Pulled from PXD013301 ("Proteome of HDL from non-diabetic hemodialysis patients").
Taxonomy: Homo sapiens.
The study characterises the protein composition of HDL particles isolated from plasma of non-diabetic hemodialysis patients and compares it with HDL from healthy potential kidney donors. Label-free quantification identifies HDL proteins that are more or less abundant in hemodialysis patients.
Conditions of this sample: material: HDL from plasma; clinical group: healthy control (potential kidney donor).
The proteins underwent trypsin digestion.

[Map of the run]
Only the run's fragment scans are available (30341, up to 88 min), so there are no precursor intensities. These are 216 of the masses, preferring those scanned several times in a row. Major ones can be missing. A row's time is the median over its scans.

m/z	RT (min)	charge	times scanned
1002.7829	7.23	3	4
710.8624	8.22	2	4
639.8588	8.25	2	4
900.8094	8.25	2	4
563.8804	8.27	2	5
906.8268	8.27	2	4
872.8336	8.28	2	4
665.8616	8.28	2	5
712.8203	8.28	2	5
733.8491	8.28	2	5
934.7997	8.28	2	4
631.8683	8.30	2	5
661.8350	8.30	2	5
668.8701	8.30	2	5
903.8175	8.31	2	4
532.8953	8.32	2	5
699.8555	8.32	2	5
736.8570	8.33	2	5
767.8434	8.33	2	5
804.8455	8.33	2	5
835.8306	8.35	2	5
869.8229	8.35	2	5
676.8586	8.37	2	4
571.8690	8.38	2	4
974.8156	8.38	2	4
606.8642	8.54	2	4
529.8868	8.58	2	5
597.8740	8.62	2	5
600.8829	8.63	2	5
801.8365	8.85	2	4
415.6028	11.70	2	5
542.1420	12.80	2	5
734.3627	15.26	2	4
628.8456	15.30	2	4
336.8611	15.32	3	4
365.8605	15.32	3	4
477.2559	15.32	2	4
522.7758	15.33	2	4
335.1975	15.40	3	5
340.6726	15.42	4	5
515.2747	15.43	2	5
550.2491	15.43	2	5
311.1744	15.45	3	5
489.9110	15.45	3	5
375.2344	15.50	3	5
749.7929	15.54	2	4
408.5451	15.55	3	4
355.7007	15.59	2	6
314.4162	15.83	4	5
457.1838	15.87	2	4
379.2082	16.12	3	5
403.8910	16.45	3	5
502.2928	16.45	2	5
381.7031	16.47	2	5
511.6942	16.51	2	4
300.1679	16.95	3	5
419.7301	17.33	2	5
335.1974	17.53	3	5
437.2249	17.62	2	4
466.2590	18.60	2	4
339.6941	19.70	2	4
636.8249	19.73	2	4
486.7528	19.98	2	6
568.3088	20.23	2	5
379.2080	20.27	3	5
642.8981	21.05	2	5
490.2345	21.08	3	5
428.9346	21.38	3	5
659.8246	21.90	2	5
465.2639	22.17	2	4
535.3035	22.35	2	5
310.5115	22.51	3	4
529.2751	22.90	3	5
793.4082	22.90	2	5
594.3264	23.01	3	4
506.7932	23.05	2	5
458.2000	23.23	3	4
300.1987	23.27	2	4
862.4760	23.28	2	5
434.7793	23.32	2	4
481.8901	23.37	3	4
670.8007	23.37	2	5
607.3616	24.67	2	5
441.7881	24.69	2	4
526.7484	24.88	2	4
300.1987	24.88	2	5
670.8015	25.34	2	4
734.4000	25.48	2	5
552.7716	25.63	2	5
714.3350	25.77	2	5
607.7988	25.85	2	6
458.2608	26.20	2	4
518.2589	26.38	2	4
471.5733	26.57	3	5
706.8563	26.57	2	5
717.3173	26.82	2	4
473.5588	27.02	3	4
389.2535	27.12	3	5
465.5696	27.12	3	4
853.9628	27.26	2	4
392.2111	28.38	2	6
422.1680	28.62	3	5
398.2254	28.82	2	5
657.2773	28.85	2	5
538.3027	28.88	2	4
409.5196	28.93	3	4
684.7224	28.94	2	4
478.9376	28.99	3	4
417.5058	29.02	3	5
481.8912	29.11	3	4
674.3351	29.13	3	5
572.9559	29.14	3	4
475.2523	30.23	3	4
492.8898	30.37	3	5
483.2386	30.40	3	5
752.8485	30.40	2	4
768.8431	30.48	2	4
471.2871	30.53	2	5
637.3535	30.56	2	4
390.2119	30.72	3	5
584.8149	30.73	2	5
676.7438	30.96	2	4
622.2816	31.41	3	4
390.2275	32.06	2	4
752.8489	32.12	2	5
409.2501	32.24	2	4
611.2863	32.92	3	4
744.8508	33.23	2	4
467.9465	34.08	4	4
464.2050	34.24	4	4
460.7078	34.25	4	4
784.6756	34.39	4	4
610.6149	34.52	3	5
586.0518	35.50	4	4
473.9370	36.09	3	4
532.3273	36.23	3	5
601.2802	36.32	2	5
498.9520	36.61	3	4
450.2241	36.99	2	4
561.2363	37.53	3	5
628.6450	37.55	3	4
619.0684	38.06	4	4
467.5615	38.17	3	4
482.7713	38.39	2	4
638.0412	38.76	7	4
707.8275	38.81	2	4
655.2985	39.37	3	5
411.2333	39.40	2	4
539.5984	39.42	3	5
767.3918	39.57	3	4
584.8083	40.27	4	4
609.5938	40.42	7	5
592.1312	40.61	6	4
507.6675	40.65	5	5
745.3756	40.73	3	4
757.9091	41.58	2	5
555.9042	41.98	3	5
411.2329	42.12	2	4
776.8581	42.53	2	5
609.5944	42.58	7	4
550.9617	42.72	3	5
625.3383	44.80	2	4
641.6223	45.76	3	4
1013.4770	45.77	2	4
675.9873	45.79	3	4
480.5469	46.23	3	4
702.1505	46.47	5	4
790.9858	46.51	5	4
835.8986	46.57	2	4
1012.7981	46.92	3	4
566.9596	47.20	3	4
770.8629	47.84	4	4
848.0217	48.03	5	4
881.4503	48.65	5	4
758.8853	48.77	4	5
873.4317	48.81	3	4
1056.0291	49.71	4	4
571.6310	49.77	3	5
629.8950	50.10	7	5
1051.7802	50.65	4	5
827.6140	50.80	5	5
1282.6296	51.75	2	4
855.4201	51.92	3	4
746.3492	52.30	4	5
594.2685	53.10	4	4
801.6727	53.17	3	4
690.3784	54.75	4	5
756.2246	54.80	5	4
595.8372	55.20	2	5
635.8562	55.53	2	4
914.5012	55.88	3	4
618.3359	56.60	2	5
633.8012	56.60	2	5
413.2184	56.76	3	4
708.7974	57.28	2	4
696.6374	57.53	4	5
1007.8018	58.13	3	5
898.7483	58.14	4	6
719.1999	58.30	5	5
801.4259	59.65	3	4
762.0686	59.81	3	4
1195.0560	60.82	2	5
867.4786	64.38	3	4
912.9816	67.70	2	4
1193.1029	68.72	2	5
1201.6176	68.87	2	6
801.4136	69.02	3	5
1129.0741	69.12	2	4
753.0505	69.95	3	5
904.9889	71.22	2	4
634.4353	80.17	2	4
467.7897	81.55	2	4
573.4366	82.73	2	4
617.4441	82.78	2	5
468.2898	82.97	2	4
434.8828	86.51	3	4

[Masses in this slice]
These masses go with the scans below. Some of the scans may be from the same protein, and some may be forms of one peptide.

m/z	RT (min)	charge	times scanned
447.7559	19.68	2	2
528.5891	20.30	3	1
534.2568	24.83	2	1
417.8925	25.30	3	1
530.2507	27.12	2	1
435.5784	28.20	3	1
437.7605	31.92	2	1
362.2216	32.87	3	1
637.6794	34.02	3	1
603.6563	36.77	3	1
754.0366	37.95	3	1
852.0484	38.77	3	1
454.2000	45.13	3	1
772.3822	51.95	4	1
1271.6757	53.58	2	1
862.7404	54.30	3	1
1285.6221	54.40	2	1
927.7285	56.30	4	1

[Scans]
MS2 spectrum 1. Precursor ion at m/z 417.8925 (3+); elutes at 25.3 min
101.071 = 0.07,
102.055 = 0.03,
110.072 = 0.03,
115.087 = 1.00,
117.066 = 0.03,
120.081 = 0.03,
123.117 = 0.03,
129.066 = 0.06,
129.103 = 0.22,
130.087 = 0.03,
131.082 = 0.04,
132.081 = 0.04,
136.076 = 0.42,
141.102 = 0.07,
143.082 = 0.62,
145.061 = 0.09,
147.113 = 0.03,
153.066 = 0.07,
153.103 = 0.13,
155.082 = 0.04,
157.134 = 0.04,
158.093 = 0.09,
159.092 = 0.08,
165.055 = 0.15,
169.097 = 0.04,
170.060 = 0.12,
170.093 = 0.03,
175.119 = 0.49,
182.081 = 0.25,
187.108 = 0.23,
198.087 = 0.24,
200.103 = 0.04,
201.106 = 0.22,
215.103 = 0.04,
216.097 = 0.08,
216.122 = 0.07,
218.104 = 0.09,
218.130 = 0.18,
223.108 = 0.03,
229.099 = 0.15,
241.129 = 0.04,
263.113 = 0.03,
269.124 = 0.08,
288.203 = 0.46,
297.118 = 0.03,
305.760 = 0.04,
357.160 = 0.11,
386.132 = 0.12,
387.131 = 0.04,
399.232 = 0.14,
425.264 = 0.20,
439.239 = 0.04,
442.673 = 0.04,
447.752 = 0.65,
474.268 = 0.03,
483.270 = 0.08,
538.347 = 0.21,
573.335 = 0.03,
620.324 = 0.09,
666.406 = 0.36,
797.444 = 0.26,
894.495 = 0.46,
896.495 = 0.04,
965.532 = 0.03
Annotation: 101.07 [Q immonium] | 110.07 [H immonium] | 115.09 [a(2)] | 117.07 [GS-CO internal] | 129.07 [AG internal] | 141.10 [AP-CO internal] | 143.08 [b(2)] | 145.06 [GS internal] | 158.09 [y(1)-NH3] | 169.10 [AP internal] | 175.12 [y(1)] | 198.09 [AGS-H2O internal] | 200.10 [b(3)] | 201.11 [PM-CO internal] | 216.10 [AGS internal] | 229.10 [PM internal] | 269.12 [b(4)-H2O] | 288.20 [y(2)] | 357.16 [PMQ internal] | 399.23 [y(6) 2+] | 425.26 [y(3)] | 439.24 [y(7)-NH3 2+] | 447.75 [y(7) 2+] | 483.27 [y(8) 2+] | 538.35 [y(4)] | 666.41 [y(5)] | 797.44 [y(6)] | 894.50 [y(7)] | 965.53 [y(8)]
Top candidate: AAGSAPMQLHLR, probability 0.99
Source protein: Apolipoprotein M (APOM, O95445)

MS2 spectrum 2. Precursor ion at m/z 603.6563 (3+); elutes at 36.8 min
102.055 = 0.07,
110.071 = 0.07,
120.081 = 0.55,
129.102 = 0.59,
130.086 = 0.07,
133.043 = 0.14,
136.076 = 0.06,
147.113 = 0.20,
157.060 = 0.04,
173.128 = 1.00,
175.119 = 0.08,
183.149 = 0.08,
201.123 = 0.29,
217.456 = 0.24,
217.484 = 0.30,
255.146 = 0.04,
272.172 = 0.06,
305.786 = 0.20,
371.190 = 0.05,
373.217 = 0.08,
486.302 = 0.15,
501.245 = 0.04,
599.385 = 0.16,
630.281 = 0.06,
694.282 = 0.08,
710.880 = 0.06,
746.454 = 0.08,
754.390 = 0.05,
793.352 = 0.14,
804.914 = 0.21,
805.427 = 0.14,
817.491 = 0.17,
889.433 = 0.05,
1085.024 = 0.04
Annotation: 120.08 [F immonium] | 133.04 [C(cam) immonium] | 173.13 [a(2)] | 175.12 [y(1)] | 201.12 [b(2)] | 255.15 [y(2)-NH3] | 272.17 [y(2)] | 371.19 [b(4)-H2O] | 373.22 [y(3)] | 486.30 [y(4)] | 599.39 [y(5)] | 710.88 [y(12) 2+] | 746.45 [y(6)] | 754.39 [y(13) 2+] | 804.91 [y(14) 2+] | 817.49 [y(7)]
Top candidate: SLTSC[Carbamidomethyl]LDSKAFLLTPR, probability 0.99
Source protein: Apolipoprotein M (APOM, O95445)

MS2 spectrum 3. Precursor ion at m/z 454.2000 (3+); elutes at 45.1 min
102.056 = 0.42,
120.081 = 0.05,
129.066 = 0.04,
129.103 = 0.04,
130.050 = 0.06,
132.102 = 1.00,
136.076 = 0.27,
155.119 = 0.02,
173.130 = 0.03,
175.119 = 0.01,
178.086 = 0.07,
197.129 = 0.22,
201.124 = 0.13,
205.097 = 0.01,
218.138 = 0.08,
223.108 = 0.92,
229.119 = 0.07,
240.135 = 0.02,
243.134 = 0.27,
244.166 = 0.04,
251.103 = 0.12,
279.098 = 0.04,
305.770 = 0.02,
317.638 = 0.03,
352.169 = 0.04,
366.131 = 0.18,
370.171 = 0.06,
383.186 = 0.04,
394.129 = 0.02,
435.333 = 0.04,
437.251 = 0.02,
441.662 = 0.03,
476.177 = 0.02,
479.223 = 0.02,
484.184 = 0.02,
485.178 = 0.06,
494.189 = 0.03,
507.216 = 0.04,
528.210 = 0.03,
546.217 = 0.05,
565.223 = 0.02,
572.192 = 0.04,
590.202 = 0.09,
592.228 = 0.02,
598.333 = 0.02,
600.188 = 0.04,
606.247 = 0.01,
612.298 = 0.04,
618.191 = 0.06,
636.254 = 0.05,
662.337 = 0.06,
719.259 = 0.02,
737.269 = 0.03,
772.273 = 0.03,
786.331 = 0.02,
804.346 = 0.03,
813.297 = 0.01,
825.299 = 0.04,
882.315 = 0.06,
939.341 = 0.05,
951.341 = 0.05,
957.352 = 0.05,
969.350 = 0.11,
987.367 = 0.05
Annotation: 102.06 [E immonium] | 129.07 [GA internal] | 132.10 [y(1)] | 136.08 [Y immonium] | 173.13 [SL-CO internal] | 201.12 [SL internal] | 223.11 [a(2)] | 229.12 [DL internal] | 243.13 [y(2)-H2O] | 251.10 [b(2)] | 279.10 [YD internal] | 366.13 [b(3)] | 370.17 [PGAGS internal] | 600.19 [b(5)-H2O] | 772.27 [b(7)] | 825.30 [b(8)-H2O] | 882.32 [b(9)-H2O] | 969.35 [b(10)-H2O] | 987.37 [b(10)]
Top candidate: SYDLDPGAGSLEI and an aluminium ion in place of three protons (+23.958 Da), position not fixed by the fragments, probability 0.90
Source protein: Apolipoprotein F (APOF, Q13790)

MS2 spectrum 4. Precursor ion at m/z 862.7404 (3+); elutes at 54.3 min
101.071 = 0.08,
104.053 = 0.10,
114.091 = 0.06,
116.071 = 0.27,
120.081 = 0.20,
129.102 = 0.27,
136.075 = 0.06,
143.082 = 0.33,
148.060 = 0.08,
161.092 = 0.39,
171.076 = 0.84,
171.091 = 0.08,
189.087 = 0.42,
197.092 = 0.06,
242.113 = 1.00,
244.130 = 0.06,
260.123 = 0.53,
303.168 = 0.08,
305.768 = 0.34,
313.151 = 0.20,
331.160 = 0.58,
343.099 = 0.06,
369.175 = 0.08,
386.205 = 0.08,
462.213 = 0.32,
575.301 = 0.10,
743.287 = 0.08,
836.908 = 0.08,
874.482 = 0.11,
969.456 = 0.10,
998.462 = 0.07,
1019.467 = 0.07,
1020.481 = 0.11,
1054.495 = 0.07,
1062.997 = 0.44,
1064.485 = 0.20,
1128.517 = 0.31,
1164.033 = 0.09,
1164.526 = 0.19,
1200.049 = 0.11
Annotation: 101.07 [Q immonium] | 104.05 [M immonium] | 120.08 [F immonium] | 136.08 [Y immonium] | 143.08 [AA internal] | 148.06 [y(1)] | 161.09 [a(2)] | 171.08 [b(2)-H2O] | 189.09 [b(2)] | 242.11 [b(3)-H2O] | 244.13 [TAA internal] | 260.12 [b(3)] | 313.15 [b(4)-H2O] | 331.16 [b(4)] | 462.21 [y(4)] | 575.30 [y(5)] | 836.91 [y(15) 2+] | 874.48 [y(8)] | 1019.47 [y(18) 2+] | 1054.50 [y(19)-NH3 2+] | 1063.00 [y(19) 2+] | 1128.52 [y(20) 2+] | 1164.03 [y(21) 2+] | 1164.53 [y(21) 2+ isotope]
Top candidate: STAAMSTYTGIFTDQVLSVLKGEE with a potassium ion in place of a proton (+37.956 Da); the site is not settled, probability 0.40
Source protein: Apolipoprotein C-II (APOC2, P02655), if the peptide is right

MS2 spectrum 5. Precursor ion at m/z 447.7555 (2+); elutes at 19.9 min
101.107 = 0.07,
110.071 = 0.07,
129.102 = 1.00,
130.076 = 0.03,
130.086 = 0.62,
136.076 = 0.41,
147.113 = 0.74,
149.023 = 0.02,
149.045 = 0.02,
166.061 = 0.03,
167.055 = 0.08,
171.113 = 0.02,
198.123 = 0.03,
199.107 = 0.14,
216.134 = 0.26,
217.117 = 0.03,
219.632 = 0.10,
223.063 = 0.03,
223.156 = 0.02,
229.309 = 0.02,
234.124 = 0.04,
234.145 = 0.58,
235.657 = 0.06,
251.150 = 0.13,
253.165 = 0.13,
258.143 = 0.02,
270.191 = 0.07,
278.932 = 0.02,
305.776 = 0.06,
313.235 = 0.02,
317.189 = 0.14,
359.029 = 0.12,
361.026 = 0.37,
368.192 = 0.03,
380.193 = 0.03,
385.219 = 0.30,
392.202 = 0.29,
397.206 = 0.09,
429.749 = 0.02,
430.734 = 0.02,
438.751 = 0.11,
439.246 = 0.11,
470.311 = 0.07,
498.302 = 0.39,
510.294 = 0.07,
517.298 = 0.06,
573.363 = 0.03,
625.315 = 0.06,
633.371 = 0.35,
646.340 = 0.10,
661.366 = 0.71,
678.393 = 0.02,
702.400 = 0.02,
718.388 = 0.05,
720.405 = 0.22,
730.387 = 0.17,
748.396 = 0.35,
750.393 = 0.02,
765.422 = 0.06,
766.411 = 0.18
Annotation: 101.11 [K immonium] | 129.10 [y(1)-H2O] | 130.09 [y(1)-NH3] | 136.08 [Y immonium] | 147.11 [y(1)] | 216.13 [y(2)-H2O] | 217.12 [y(2)-NH3] | 234.15 [y(2)] | 253.17 [b(2)-NH3] | 270.19 [b(2)] | 368.19 [b(3)-NH3] | 385.22 [b(3)] | 397.21 [y(3)] | 438.75 [parent-H2O 2+] | 439.25 [parent-NH3 2+] | 470.31 [a(4)] | 498.30 [b(4)] | 510.29 [y(4)] | 625.32 [y(5)] | 633.37 [a(5)] | 661.37 [b(5)] | 720.41 [a(6)] | 730.39 [b(6)-H2O] | 748.40 [b(6)]
Top candidate: LRDLYSK, probability 0.99
Source protein: Apolipoprotein C-II (APOC2, P02655) (or a close relative)

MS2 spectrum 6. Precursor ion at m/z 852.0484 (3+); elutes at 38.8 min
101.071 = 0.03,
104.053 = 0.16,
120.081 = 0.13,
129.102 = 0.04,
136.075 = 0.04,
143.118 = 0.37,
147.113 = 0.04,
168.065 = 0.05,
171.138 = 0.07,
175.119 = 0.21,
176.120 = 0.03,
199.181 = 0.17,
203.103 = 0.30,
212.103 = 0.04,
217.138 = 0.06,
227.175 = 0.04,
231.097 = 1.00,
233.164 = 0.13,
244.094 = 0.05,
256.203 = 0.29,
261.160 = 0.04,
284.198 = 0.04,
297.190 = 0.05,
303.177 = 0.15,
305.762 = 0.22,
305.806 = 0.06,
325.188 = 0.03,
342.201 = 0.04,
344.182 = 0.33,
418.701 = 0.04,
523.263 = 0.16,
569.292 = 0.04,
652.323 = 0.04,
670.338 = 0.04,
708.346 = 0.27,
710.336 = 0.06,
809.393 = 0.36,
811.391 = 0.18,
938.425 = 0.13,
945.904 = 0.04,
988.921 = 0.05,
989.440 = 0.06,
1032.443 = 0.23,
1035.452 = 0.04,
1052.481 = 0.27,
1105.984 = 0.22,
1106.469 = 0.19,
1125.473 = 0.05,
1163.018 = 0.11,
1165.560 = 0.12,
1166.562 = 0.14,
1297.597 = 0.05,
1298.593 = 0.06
Annotation: nothing assigned
Top candidate: none found

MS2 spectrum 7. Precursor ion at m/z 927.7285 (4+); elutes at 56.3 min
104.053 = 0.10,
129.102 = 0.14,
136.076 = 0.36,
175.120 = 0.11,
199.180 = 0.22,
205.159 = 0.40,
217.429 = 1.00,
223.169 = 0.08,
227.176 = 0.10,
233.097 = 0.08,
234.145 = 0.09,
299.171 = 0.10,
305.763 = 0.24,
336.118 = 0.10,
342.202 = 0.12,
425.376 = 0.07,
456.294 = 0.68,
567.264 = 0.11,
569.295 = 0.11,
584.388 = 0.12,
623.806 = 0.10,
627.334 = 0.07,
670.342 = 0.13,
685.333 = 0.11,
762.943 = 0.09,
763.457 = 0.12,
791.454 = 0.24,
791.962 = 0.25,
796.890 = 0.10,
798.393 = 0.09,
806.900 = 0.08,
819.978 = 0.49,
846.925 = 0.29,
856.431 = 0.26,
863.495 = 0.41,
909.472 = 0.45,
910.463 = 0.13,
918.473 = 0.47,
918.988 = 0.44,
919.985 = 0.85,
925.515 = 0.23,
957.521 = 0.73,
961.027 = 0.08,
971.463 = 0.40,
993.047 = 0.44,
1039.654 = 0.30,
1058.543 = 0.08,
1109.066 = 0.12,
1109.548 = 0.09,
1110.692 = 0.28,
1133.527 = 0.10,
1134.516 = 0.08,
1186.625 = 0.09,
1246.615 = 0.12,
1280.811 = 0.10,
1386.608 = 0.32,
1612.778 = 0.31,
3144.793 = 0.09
Annotation: 104.05 [M immonium] | 136.08 [Y immonium] | 175.12 [y(1)] | 199.18 [LL-CO internal] | 227.18 [LL internal] | 233.10 [MT internal] | 336.12 [GYD internal] | 342.20 [IDL internal] | 456.29 [y(4)] | 567.26 [b(11) 2+] | 584.39 [y(5)] | 623.81 [b(12) 2+] | 685.33 [b(7)] | 762.94 [y(15) 2+] | 791.45 [y(16) 2+] | 791.96 [y(16) 2+ isotope] | 819.98 [y(17) 2+] | 863.50 [y(18) 2+] | 919.99 [y(19)-H2O 2+] | 957.52 [y(20) 2+] | 993.05 [y(21) 2+] | 1039.65 [y(10)] | 1058.54 [y(22) 2+] | 1109.07 [y(23) 2+] | 1110.69 [y(11)] | 1133.53 [b(11)] | 1246.62 [b(12)] | 1280.81 [y(13)]
Top candidate: GRDGAIDLGYDLLMTMAGMSGGPM[Oxidation]GLAISAALKPALR isolated at M+1, probability 0.85
Source protein: Apolipoprotein F (APOF, Q13790)

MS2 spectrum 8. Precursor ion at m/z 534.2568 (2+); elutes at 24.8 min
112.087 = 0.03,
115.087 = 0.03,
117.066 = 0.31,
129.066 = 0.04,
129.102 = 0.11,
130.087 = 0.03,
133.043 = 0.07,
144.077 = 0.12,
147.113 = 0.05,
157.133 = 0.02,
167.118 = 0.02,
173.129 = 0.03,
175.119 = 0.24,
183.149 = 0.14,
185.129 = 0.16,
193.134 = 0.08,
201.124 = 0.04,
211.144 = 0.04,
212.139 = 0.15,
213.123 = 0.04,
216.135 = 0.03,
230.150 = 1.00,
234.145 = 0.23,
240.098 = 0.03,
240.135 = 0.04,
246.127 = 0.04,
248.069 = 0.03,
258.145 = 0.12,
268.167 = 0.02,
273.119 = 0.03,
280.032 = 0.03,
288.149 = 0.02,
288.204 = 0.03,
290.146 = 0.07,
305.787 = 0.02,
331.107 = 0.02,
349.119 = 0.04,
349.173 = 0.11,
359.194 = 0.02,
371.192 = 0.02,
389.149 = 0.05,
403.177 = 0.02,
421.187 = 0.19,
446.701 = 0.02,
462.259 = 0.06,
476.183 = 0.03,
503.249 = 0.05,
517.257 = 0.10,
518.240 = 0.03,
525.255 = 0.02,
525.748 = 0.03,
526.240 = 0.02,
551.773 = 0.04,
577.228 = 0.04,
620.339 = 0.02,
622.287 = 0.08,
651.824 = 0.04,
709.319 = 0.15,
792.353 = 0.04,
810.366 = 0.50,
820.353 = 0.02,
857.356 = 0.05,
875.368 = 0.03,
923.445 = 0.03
Annotation: 117.07 [a(1)] | 129.10 [y(1)-H2O] | 130.09 [y(1)-NH3] | 133.04 [C(cam) immonium] | 147.11 [y(1)] | 216.14 [y(2)-H2O] | 230.15 [a(2)] | 234.15 [y(2)] | 240.14 [b(2)-H2O] | 248.07 [SC[Carbamidomethyl] internal] | 258.15 [b(2)] | 331.11 [TSC[Carbamidomethyl]-H2O internal] | 349.12 [TSC[Carbamidomethyl] internal] | 349.17 [y(3)] | 359.19 [b(3)] | 389.15 [C[Carbamidomethyl]LD internal] | 462.26 [y(4)] | 476.18 [SC[Carbamidomethyl]LD internal] | 525.26 [parent-H2O 2+] | 525.75 [parent-NH3 2+] | 622.29 [y(5)] | 709.32 [y(6)] | 792.35 [y(7)-H2O] | 810.37 [y(7)] | 923.45 [y(8)]
Top candidate: [Carbamidomethyl]-SLTSC[Carbamidomethyl]LDSK, probability 0.80
Source protein: Apolipoprotein M (APOM, O95445), if the peptide is right

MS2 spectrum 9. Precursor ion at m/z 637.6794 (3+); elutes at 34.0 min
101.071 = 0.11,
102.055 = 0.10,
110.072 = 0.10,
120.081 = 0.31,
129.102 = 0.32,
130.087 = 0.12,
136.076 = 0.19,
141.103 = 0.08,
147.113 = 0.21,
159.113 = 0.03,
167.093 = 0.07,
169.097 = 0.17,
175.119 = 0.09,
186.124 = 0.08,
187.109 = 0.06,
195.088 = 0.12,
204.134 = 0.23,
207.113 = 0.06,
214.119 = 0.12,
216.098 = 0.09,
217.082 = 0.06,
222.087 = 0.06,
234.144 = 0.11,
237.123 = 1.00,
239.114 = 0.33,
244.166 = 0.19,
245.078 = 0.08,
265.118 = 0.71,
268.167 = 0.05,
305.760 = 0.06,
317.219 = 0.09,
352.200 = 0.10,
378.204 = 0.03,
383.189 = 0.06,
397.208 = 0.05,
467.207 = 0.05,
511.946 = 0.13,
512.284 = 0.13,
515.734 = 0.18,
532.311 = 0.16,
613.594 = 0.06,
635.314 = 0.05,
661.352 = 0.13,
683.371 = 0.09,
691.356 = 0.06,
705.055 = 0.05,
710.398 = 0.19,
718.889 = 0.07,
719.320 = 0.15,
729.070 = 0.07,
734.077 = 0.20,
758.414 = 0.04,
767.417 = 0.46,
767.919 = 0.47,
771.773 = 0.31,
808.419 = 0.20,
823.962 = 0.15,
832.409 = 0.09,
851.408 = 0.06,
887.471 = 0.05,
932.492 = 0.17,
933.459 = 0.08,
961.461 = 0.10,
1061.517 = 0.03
Compared with scan 5, this peptide measures about 1016.52 Da heavier. The peaks in common include that scan's y(1), y(2) and y(3).
Annotation: 102.06 [E immonium] | 129.10 [y(1)-H2O] | 130.09 [y(1)-NH3] | 136.08 [Y immonium] | 147.11 [y(1)] | 234.14 [y(2)] | 237.12 [a(2)] | 265.12 [b(2)] | 268.17 [PAV internal] | 378.20 [b(3)] | 397.21 [y(3)] | 511.95 [y(13) 3+] | 512.28 [y(13) 3+ isotope] | 683.37 [y(11) 2+] | 718.89 [y(12) 2+] | 758.41 [y(13)-H2O 2+] | 767.42 [y(13) 2+] | 767.92 [y(13) 2+ isotope] | 823.96 [y(14) 2+]
Top candidate: TYLPAVDEKLRDLYSK, probability 0.90
Source protein: Apolipoprotein C-II (APOC2, P02655)

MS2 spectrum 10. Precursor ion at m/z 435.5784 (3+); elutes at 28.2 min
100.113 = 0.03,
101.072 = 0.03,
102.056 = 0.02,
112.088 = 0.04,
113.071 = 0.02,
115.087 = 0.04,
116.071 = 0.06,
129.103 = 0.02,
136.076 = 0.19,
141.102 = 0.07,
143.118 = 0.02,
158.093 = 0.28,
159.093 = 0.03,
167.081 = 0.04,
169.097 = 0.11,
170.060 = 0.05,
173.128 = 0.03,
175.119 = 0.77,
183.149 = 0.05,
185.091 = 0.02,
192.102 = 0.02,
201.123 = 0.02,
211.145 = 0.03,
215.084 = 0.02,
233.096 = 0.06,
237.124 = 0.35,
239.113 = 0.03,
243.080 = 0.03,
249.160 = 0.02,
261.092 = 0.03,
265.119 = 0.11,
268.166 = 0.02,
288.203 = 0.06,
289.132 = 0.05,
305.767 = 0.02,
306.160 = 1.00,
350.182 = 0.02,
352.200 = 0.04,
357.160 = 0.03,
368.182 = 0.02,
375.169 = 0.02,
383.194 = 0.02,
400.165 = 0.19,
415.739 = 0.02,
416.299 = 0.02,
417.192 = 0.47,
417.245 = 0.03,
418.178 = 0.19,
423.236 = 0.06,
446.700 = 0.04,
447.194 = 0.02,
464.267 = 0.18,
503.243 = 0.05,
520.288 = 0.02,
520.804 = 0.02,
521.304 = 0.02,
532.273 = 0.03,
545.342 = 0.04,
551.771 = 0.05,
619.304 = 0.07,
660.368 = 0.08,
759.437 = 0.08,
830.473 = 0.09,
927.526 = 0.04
Relative to scan 9, this peptide measures about 606.30 Da lighter. The peaks in common include that scan's b(2). Moved by the same mass, divided by the ion's charge: scan 9's y(12) 2+ to 415.74 (y(7) 2+ here), y(13) 2+ to 464.27 (y(8) 2+ here), y(14) 2+ to 520.80 (y(9) 2+ here).
Annotation: 102.06 [E immonium] | 112.09 [R-NH3 immonium] | 136.08 [Y immonium] | 141.10 [PA-CO internal] | 158.09 [y(1)-NH3] | 169.10 [PA internal] | 175.12 [y(1)] | 183.15 [LP-CO internal] | 211.15 [LP internal] | 237.12 [a(2)] | 265.12 [b(2)] | 268.17 [PAV internal] | 288.20 [y(2)] | 383.19 [PAVD internal] | 415.74 [y(7) 2+] | 416.30 [y(3)] | 464.27 [y(8) 2+] | 520.80 [y(9) 2+] | 521.30 [y(9) 2+ isotope] | 545.34 [y(4)] | 660.37 [y(5)] | 759.44 [y(6)] | 830.47 [y(7)] | 927.53 [y(8)]
Top candidate: TYLPAVDEKLR, probability 0.99
Source protein: Apolipoprotein C-II (APOC2, P02655)
Probably co-isolated: THLAPYSDELR [z=3] - 239.11 [b(2)] | 352.20 [b(3)] | 417.25 [y(3)] | 423.24 [b(4)] | 520.29 [b(5)] | 532.27 [y(4)] | 619.30 [y(5)]

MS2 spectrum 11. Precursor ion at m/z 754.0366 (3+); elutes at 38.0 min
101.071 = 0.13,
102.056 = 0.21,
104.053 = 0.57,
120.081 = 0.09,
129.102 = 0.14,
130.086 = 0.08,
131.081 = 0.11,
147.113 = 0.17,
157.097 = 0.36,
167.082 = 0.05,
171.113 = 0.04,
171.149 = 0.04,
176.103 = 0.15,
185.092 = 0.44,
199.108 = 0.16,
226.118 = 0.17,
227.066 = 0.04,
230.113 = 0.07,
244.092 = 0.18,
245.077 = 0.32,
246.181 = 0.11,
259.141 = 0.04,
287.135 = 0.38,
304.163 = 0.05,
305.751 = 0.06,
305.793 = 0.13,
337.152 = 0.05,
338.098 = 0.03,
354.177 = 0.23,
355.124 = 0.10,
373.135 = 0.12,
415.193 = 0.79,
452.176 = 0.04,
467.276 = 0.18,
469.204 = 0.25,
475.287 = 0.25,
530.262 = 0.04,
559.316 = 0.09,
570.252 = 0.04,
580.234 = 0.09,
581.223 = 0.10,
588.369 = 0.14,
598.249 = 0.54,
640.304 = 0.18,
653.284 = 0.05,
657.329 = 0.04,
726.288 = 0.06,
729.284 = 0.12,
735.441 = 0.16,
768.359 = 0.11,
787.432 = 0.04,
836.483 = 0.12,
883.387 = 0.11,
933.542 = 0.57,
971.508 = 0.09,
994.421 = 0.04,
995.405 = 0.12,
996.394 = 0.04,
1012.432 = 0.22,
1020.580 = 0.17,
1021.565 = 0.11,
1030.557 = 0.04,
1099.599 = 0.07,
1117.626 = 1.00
Annotation: 101.07 [Q immonium] | 102.06 [E immonium] | 104.05 [M immonium] | 120.08 [F immonium] | 129.10 [y(1)-H2O] | 130.09 [y(1)-NH3] | 131.08 [a(2)] | 147.11 [y(1)] | 157.10 [PS-CO internal] | 167.08 [PS-H2O internal] | 171.11 [PT-CO internal] | 185.09 [PS internal] | 199.11 [PT internal] | 226.12 [QP internal] | 227.07 [DE-H2O internal] | 230.11 [TQ internal] | 244.09 [QD internal] | 245.08 [DE internal] | 246.18 [y(2)] | 259.14 [a(3)] | 287.14 [b(3)] | 354.18 [QQP internal] | 355.12 [QDE-H2O internal] | 373.14 [QDE internal] | 415.19 [b(4)] | 467.28 [y(8) 2+] | 469.20 [PQQD internal] | 475.29 [y(4)] | 530.26 [PSPTF internal] | 559.32 [y(10) 2+] | 588.37 [y(5)] | 598.25 [PQQDE internal] | 640.30 [b(6)] | 729.28 [PQQDEM internal] | 735.44 [y(6)] | 768.36 [b(7)] | 836.48 [y(7)] | 883.39 [b(8)] | 933.54 [y(8)] | 994.42 [b(9)-H2O] | 995.41 [b(9)-NH3] | 1012.43 [b(9)] | 1020.58 [y(9)] | 1117.63 [y(10)]
Top candidate: GTQQPQQDEMPSPTFLTQVK, probability 0.99
Source protein: Apolipoprotein C-II (APOC2, P02655)

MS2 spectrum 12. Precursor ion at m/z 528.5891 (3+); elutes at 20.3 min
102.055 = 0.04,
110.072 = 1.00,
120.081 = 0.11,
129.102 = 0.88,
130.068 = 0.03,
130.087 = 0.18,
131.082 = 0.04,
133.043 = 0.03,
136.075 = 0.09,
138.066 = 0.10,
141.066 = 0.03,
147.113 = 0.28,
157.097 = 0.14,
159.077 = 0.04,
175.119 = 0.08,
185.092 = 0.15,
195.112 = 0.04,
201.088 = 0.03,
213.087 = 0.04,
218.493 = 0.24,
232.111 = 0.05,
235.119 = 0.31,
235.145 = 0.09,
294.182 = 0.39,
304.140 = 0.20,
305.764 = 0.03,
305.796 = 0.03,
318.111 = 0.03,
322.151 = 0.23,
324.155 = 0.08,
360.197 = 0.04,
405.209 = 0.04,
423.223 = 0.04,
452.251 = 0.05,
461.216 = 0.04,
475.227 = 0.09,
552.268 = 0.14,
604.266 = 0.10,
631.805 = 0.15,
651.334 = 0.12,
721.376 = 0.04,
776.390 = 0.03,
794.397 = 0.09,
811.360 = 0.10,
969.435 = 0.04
Annotation: 102.06 [E immonium] | 110.07 [H immonium] | 120.08 [F immonium] | 129.10 [y(1)-H2O] | 130.09 [y(1)-NH3] | 133.04 [C(cam) immonium] | 147.11 [y(1)] | 157.10 [a(2)] | 185.09 [b(2)] | 195.11 [PP internal] | 235.12 [PH internal] | 294.18 [y(2)] | 304.14 [b(3)-H2O] | 322.15 [b(3)] | 324.16 [PPE internal] | 405.21 [y(3)-H2O] | 423.22 [y(3)] | 452.25 [PPEK internal] | 461.22 [HPPE internal] | 552.27 [y(4)] | 631.81 [y(10) 2+] | 651.33 [y(5)] | 811.36 [y(6)]
Top candidate: SPHPPEKC[Carbamidomethyl]VEEFK, probability 0.99
Source protein: Apolipoprotein M (APOM, O95445)

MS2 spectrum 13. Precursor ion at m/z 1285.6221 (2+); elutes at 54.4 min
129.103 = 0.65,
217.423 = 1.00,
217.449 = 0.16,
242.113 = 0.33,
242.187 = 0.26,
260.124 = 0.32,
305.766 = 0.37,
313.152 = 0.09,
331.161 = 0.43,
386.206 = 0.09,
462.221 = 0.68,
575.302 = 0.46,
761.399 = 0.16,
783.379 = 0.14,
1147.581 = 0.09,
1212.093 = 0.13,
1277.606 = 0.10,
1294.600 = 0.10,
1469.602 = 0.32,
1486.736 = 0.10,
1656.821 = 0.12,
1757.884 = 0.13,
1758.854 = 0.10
Annotation: 242.11 [b(3)-H2O] | 242.19 [LK internal] | 260.12 [b(3)] | 313.15 [b(4)-H2O] | 331.16 [b(4)] | 462.22 [y(4)] | 575.30 [y(5)] | 761.40 [y(7)] | 1147.58 [b(22) 2+] | 1212.09 [b(23) 2+] | 1469.60 [b(14)] | 1486.74 [y(13)] | 1656.82 [y(15)] | 1757.88 [y(16)]
Top candidate: STAAMSTYTGIFTDQVLSVLKGEE with a sodium ion in place of a proton (+21.982 Da); the site is not settled, probability 0.40
Source protein: Apolipoprotein C-II (APOC2, P02655), if the peptide is right

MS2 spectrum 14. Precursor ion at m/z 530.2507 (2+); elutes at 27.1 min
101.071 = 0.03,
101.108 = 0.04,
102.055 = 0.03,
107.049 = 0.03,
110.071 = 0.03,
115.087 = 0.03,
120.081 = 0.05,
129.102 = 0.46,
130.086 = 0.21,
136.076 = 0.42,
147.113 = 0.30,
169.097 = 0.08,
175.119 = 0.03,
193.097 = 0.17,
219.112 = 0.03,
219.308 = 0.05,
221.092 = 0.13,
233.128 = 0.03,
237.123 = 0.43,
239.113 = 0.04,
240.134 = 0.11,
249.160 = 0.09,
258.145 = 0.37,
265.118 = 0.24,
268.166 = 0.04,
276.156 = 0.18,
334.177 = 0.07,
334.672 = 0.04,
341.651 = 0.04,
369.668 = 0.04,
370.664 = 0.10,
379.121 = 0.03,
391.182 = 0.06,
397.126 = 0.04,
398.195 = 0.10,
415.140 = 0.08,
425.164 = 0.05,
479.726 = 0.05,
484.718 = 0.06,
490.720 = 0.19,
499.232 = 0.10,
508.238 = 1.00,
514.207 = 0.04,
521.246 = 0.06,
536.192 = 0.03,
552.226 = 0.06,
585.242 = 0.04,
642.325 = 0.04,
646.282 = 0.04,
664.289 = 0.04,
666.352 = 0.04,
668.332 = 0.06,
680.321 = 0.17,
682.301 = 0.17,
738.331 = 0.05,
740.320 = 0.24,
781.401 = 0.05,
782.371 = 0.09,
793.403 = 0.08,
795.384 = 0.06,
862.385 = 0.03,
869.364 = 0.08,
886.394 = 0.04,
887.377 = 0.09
Against scan 10, this peptide measures about 245.23 Da lighter. The peaks in common include scan 10's b(2). Shifted by that mass, divided by the ion's charge: that scan's y(5) to 415.14 (y(3) here), y(6) to 514.21 (y(4) here), y(7) to 585.24 (y(5) here), y(8) to 682.30 (y(6) here), y(8) 2+ to 341.65 (y(6) 2+ here).
Annotation: 101.11 [K immonium] | 102.06 [E immonium] | 129.10 [y(1)-H2O] | 130.09 [y(1)-NH3] | 136.08 [Y immonium] | 147.11 [y(1)] | 237.12 [a(2)] | 258.15 [y(2)-H2O] | 265.12 [b(2)] | 268.17 [PAV internal] | 276.16 [y(2)] | 341.65 [y(6) 2+] | 397.13 [y(3)-H2O] | 398.20 [y(7) 2+] | 415.14 [y(3)] | 479.73 [y(8) 2+] | 514.21 [y(4)] | 521.25 [parent-H2O 2+] | 536.19 [PAVD[Cation:Al]E internal] | 585.24 [y(5)] | 664.29 [y(6)-H2O] | 682.30 [y(6)] | 795.38 [y(7)]
Top candidate: TYLPAVDEK + an aluminium ion in place of three protons (+23.958 Da) (site open), probability 0.90
Source protein: Apolipoprotein C-II (APOC2, P02655)

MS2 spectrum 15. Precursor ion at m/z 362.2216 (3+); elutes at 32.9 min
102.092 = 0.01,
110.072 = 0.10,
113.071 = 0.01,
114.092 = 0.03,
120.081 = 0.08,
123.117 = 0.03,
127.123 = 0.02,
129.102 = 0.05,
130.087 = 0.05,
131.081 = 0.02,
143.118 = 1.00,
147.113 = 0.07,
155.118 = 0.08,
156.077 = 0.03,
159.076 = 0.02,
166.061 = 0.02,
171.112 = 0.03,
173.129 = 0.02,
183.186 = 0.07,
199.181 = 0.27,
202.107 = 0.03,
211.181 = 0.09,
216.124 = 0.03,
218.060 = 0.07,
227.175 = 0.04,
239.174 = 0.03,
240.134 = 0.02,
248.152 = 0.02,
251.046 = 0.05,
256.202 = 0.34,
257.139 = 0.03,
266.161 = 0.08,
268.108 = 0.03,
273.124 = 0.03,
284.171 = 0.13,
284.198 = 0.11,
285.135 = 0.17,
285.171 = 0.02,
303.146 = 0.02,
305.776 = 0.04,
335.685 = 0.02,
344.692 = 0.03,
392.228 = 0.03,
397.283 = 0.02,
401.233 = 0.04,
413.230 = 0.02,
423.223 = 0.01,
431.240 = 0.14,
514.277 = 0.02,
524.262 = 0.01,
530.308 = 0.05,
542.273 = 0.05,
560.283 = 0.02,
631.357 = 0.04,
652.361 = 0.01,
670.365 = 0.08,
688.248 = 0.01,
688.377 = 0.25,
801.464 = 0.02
Annotation: 199.18 [a(2)] | 227.18 [b(2)] | 256.20 [a(3)] | 284.20 [b(3)] | 335.69 [y(7)-H2O 2+] | 344.69 [y(7) 2+] | 392.23 [y(8)-H2O 2+] | 397.28 [b(4)] | 401.23 [y(8) 2+] | 670.37 [y(7)-H2O] | 688.38 [y(7)] | 801.46 [y(8)]
Top candidate: LLGLAGNALSR, probability 0.80
Source protein: Trophoblast glycoprotein-like (TPBGL, P0DKB5), if the peptide is right

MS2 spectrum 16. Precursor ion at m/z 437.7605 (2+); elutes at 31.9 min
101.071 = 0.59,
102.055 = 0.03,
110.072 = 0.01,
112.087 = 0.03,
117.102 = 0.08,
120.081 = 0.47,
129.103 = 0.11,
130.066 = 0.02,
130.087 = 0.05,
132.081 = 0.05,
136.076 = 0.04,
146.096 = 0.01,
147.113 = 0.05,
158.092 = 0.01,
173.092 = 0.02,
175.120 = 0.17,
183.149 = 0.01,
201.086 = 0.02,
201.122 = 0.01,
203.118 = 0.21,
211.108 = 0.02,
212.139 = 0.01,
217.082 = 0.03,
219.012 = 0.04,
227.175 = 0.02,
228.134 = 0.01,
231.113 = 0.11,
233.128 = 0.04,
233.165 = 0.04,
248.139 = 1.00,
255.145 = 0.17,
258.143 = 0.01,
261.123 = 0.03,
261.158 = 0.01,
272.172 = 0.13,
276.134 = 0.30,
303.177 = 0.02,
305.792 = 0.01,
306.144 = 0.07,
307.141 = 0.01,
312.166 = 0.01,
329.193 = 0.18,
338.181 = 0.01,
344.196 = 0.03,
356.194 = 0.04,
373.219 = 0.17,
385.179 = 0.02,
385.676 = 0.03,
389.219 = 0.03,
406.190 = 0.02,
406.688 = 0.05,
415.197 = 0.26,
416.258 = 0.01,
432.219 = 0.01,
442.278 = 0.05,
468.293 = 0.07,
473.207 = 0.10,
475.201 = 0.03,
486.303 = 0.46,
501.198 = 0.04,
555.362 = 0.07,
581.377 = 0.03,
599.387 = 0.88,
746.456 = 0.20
Against scan 2, this peptide measures about 934.44 Da lighter. Recurring here: that scan's y(1), y(2), y(3), y(4), y(5) and y(6).
Annotation: 101.07 [a(1)] | 112.09 [R-NH3 immonium] | 120.08 [F immonium] | 158.09 [y(1)-NH3] | 175.12 [y(1)] | 227.18 [LL internal] | 233.17 [FL-CO internal] | 248.14 [a(2)] | 255.15 [y(2)-NH3] | 261.16 [FL internal] | 272.17 [y(2)] | 276.13 [b(2)] | 356.19 [y(3)-NH3] | 373.22 [y(3)] | 389.22 [b(3)] | 468.29 [y(4)-H2O] | 486.30 [y(4)] | 581.38 [y(5)-H2O] | 599.39 [y(5)] | 746.46 [y(6)]
Top candidate: [Carbamidomethyl]-AFLLTPR, probability 0.85
Source protein: Apolipoprotein M (APOM, O95445)

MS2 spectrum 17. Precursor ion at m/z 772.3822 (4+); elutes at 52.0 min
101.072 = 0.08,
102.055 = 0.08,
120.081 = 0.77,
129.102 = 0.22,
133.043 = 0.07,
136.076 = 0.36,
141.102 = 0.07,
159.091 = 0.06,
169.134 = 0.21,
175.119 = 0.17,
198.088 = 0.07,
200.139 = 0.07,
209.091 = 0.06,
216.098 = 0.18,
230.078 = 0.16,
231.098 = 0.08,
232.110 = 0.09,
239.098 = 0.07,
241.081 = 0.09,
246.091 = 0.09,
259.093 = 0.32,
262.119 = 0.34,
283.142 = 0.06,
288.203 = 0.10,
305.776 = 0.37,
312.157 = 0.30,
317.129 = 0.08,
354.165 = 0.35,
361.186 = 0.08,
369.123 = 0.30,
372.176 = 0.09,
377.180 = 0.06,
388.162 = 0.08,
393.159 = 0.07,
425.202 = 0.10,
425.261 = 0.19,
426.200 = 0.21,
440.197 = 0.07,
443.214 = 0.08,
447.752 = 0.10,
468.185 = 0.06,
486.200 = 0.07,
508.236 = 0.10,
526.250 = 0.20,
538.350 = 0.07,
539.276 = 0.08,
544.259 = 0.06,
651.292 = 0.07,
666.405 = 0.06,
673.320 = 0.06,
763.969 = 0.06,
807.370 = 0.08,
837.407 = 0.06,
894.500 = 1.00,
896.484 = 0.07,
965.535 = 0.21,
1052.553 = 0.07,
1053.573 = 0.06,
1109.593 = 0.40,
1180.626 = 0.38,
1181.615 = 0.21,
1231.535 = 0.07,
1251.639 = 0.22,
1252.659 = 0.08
Compared with scan 1, the neutral mass is about 1834.84 Da heavier. Recurring here: scan 1's y(1), y(2), y(3), y(4), y(5), y(7), y(7) 2+ and y(8).
Annotation: 101.07 [Q immonium] | 102.06 [a(1)] | 120.08 [F immonium] | 175.12 [y(1)] | 198.09 [AGS-H2O internal] | 216.10 [AGS internal] | 230.08 [DN internal] | 231.10 [a(2)] | 241.08 [b(2)-H2O] | 246.09 [NM internal] | 259.09 [b(2)] | 262.12 [FN internal] | 288.20 [y(2)] | 312.16 [DPV internal] | 317.13 [NMA internal] | 354.17 [b(3)-H2O] | 361.19 [VFN internal] | 372.18 [b(3)] | 388.16 [NMAA internal] | 393.16 [FNM internal] | 425.20 [b(4)-H2O] | 425.26 [y(3)] | 426.20 [PVDN internal] | 443.21 [b(4)] | 447.75 [y(7) 2+] | 526.25 [b(5)-H2O] | 538.35 [y(4)] | 544.26 [b(5)] | 666.41 [y(5)] | 673.32 [b(6)-H2O] | 894.50 [y(7)] | 965.54 [y(8)] | 1109.59 [y(10)] | 1180.63 [y(11)] | 1231.54 [b(11)]
Top candidate: EELATFDPVDNIVFNMAAGSAPMQLHLR, probability 0.99
Source protein: Apolipoprotein M (APOM, O95445)

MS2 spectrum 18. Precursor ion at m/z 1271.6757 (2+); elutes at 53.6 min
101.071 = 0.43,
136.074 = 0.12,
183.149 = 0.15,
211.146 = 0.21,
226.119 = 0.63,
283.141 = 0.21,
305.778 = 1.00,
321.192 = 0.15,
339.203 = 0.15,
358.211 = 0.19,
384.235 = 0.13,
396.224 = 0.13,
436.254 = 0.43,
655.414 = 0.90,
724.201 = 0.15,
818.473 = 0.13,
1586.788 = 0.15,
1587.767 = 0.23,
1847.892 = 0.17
Annotation: 101.07 [Q immonium] | 136.07 [Y immonium] | 183.15 [a(2)] | 211.15 [b(2)] | 226.12 [PQ internal] | 283.14 [PAN internal] | 321.19 [b(3)-H2O] | 339.20 [b(3)] | 358.21 [PLF internal] | 396.22 [PANI internal] | 436.25 [b(4)] | 655.41 [y(6)] | 818.47 [y(7)] | 1586.79 [y(13)]
Top candidate: IPQPLFFINSEYFQYPANIIK, probability 0.90
Source protein: Platelet-activating factor acetylhydrolase (PLA2G7, Q13093)

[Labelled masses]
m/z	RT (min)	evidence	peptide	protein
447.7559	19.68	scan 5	LRDLYSK	APOC2 (or a close relative)
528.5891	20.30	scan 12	SPHPPEKC[Carbamidomethyl]VEEFK	APOM
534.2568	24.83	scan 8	[Carbamidomethyl]-SLTSC[Carbamidomethyl]LDSK (uncertain)	APOM, if the peptide is right
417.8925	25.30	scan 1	AAGSAPMQLHLR	APOM
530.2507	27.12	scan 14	TYLPAVDEK with an aluminium ion in place of three protons (+23.958 Da) (unlocalised)	APOC2
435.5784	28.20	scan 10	TYLPAVDEKLR	APOC2
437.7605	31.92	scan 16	[Carbamidomethyl]-AFLLTPR	APOM
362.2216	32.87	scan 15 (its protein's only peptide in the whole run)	LLGLAGNALSR (uncertain)	TPBGL, if the peptide is right (rests on one peptide)
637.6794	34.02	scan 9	TYLPAVDEKLRDLYSK	APOC2
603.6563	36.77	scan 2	SLTSC[Carbamidomethyl]LDSKAFLLTPR	APOM
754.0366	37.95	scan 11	GTQQPQQDEMPSPTFLTQVK	APOC2
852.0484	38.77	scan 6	not assigned	-
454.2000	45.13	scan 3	SYDLDPGAGSLEI, carrying an aluminium ion in place of three protons (+23.958 Da) at an undetermined site	APOF
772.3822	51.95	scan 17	EELATFDPVDNIVFNMAAGSAPMQLHLR	APOM
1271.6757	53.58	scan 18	IPQPLFFINSEYFQYPANIIK	PLA2G7
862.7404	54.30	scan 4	STAAMSTYTGIFTDQVLSVLKGEE, carrying a potassium ion in place of a proton (+37.956 Da) at an undetermined site (only a guess)	APOC2, if the peptide is right
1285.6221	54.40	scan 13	STAAMSTYTGIFTDQVLSVLKGEE, carrying a sodium ion in place of a proton (+21.982 Da) at an undetermined site (only a guess)	APOC2, if the peptide is right
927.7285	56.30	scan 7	GRDGAIDLGYDLLMTMAGMSGGPM[Oxidation]GLAISAALKPALR isolated at M+1	APOF

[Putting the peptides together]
- Scans 1, 2, 12, 16 and 17: 5 peptides of Apolipoprotein M (APOM, O95445). These scans cover residues 58-85 and 150-178 of its 188 residues. Scan 8 may belong here too.
- Scans 3 and 7: 2 peptides of Apolipoprotein F (APOF, Q13790). These scans cover residues 214-250 and 314-326 of its 326 residues.
- Scans 5, 9, 10, 11 and 14: 5 peptides of Apolipoprotein C-II (APOC2, P02655). These scans cover residues 22-41 and 62-77 of its 101 residues. 1 of the peptides could also come from a close relative. Scans 4 and 13 may belong here too.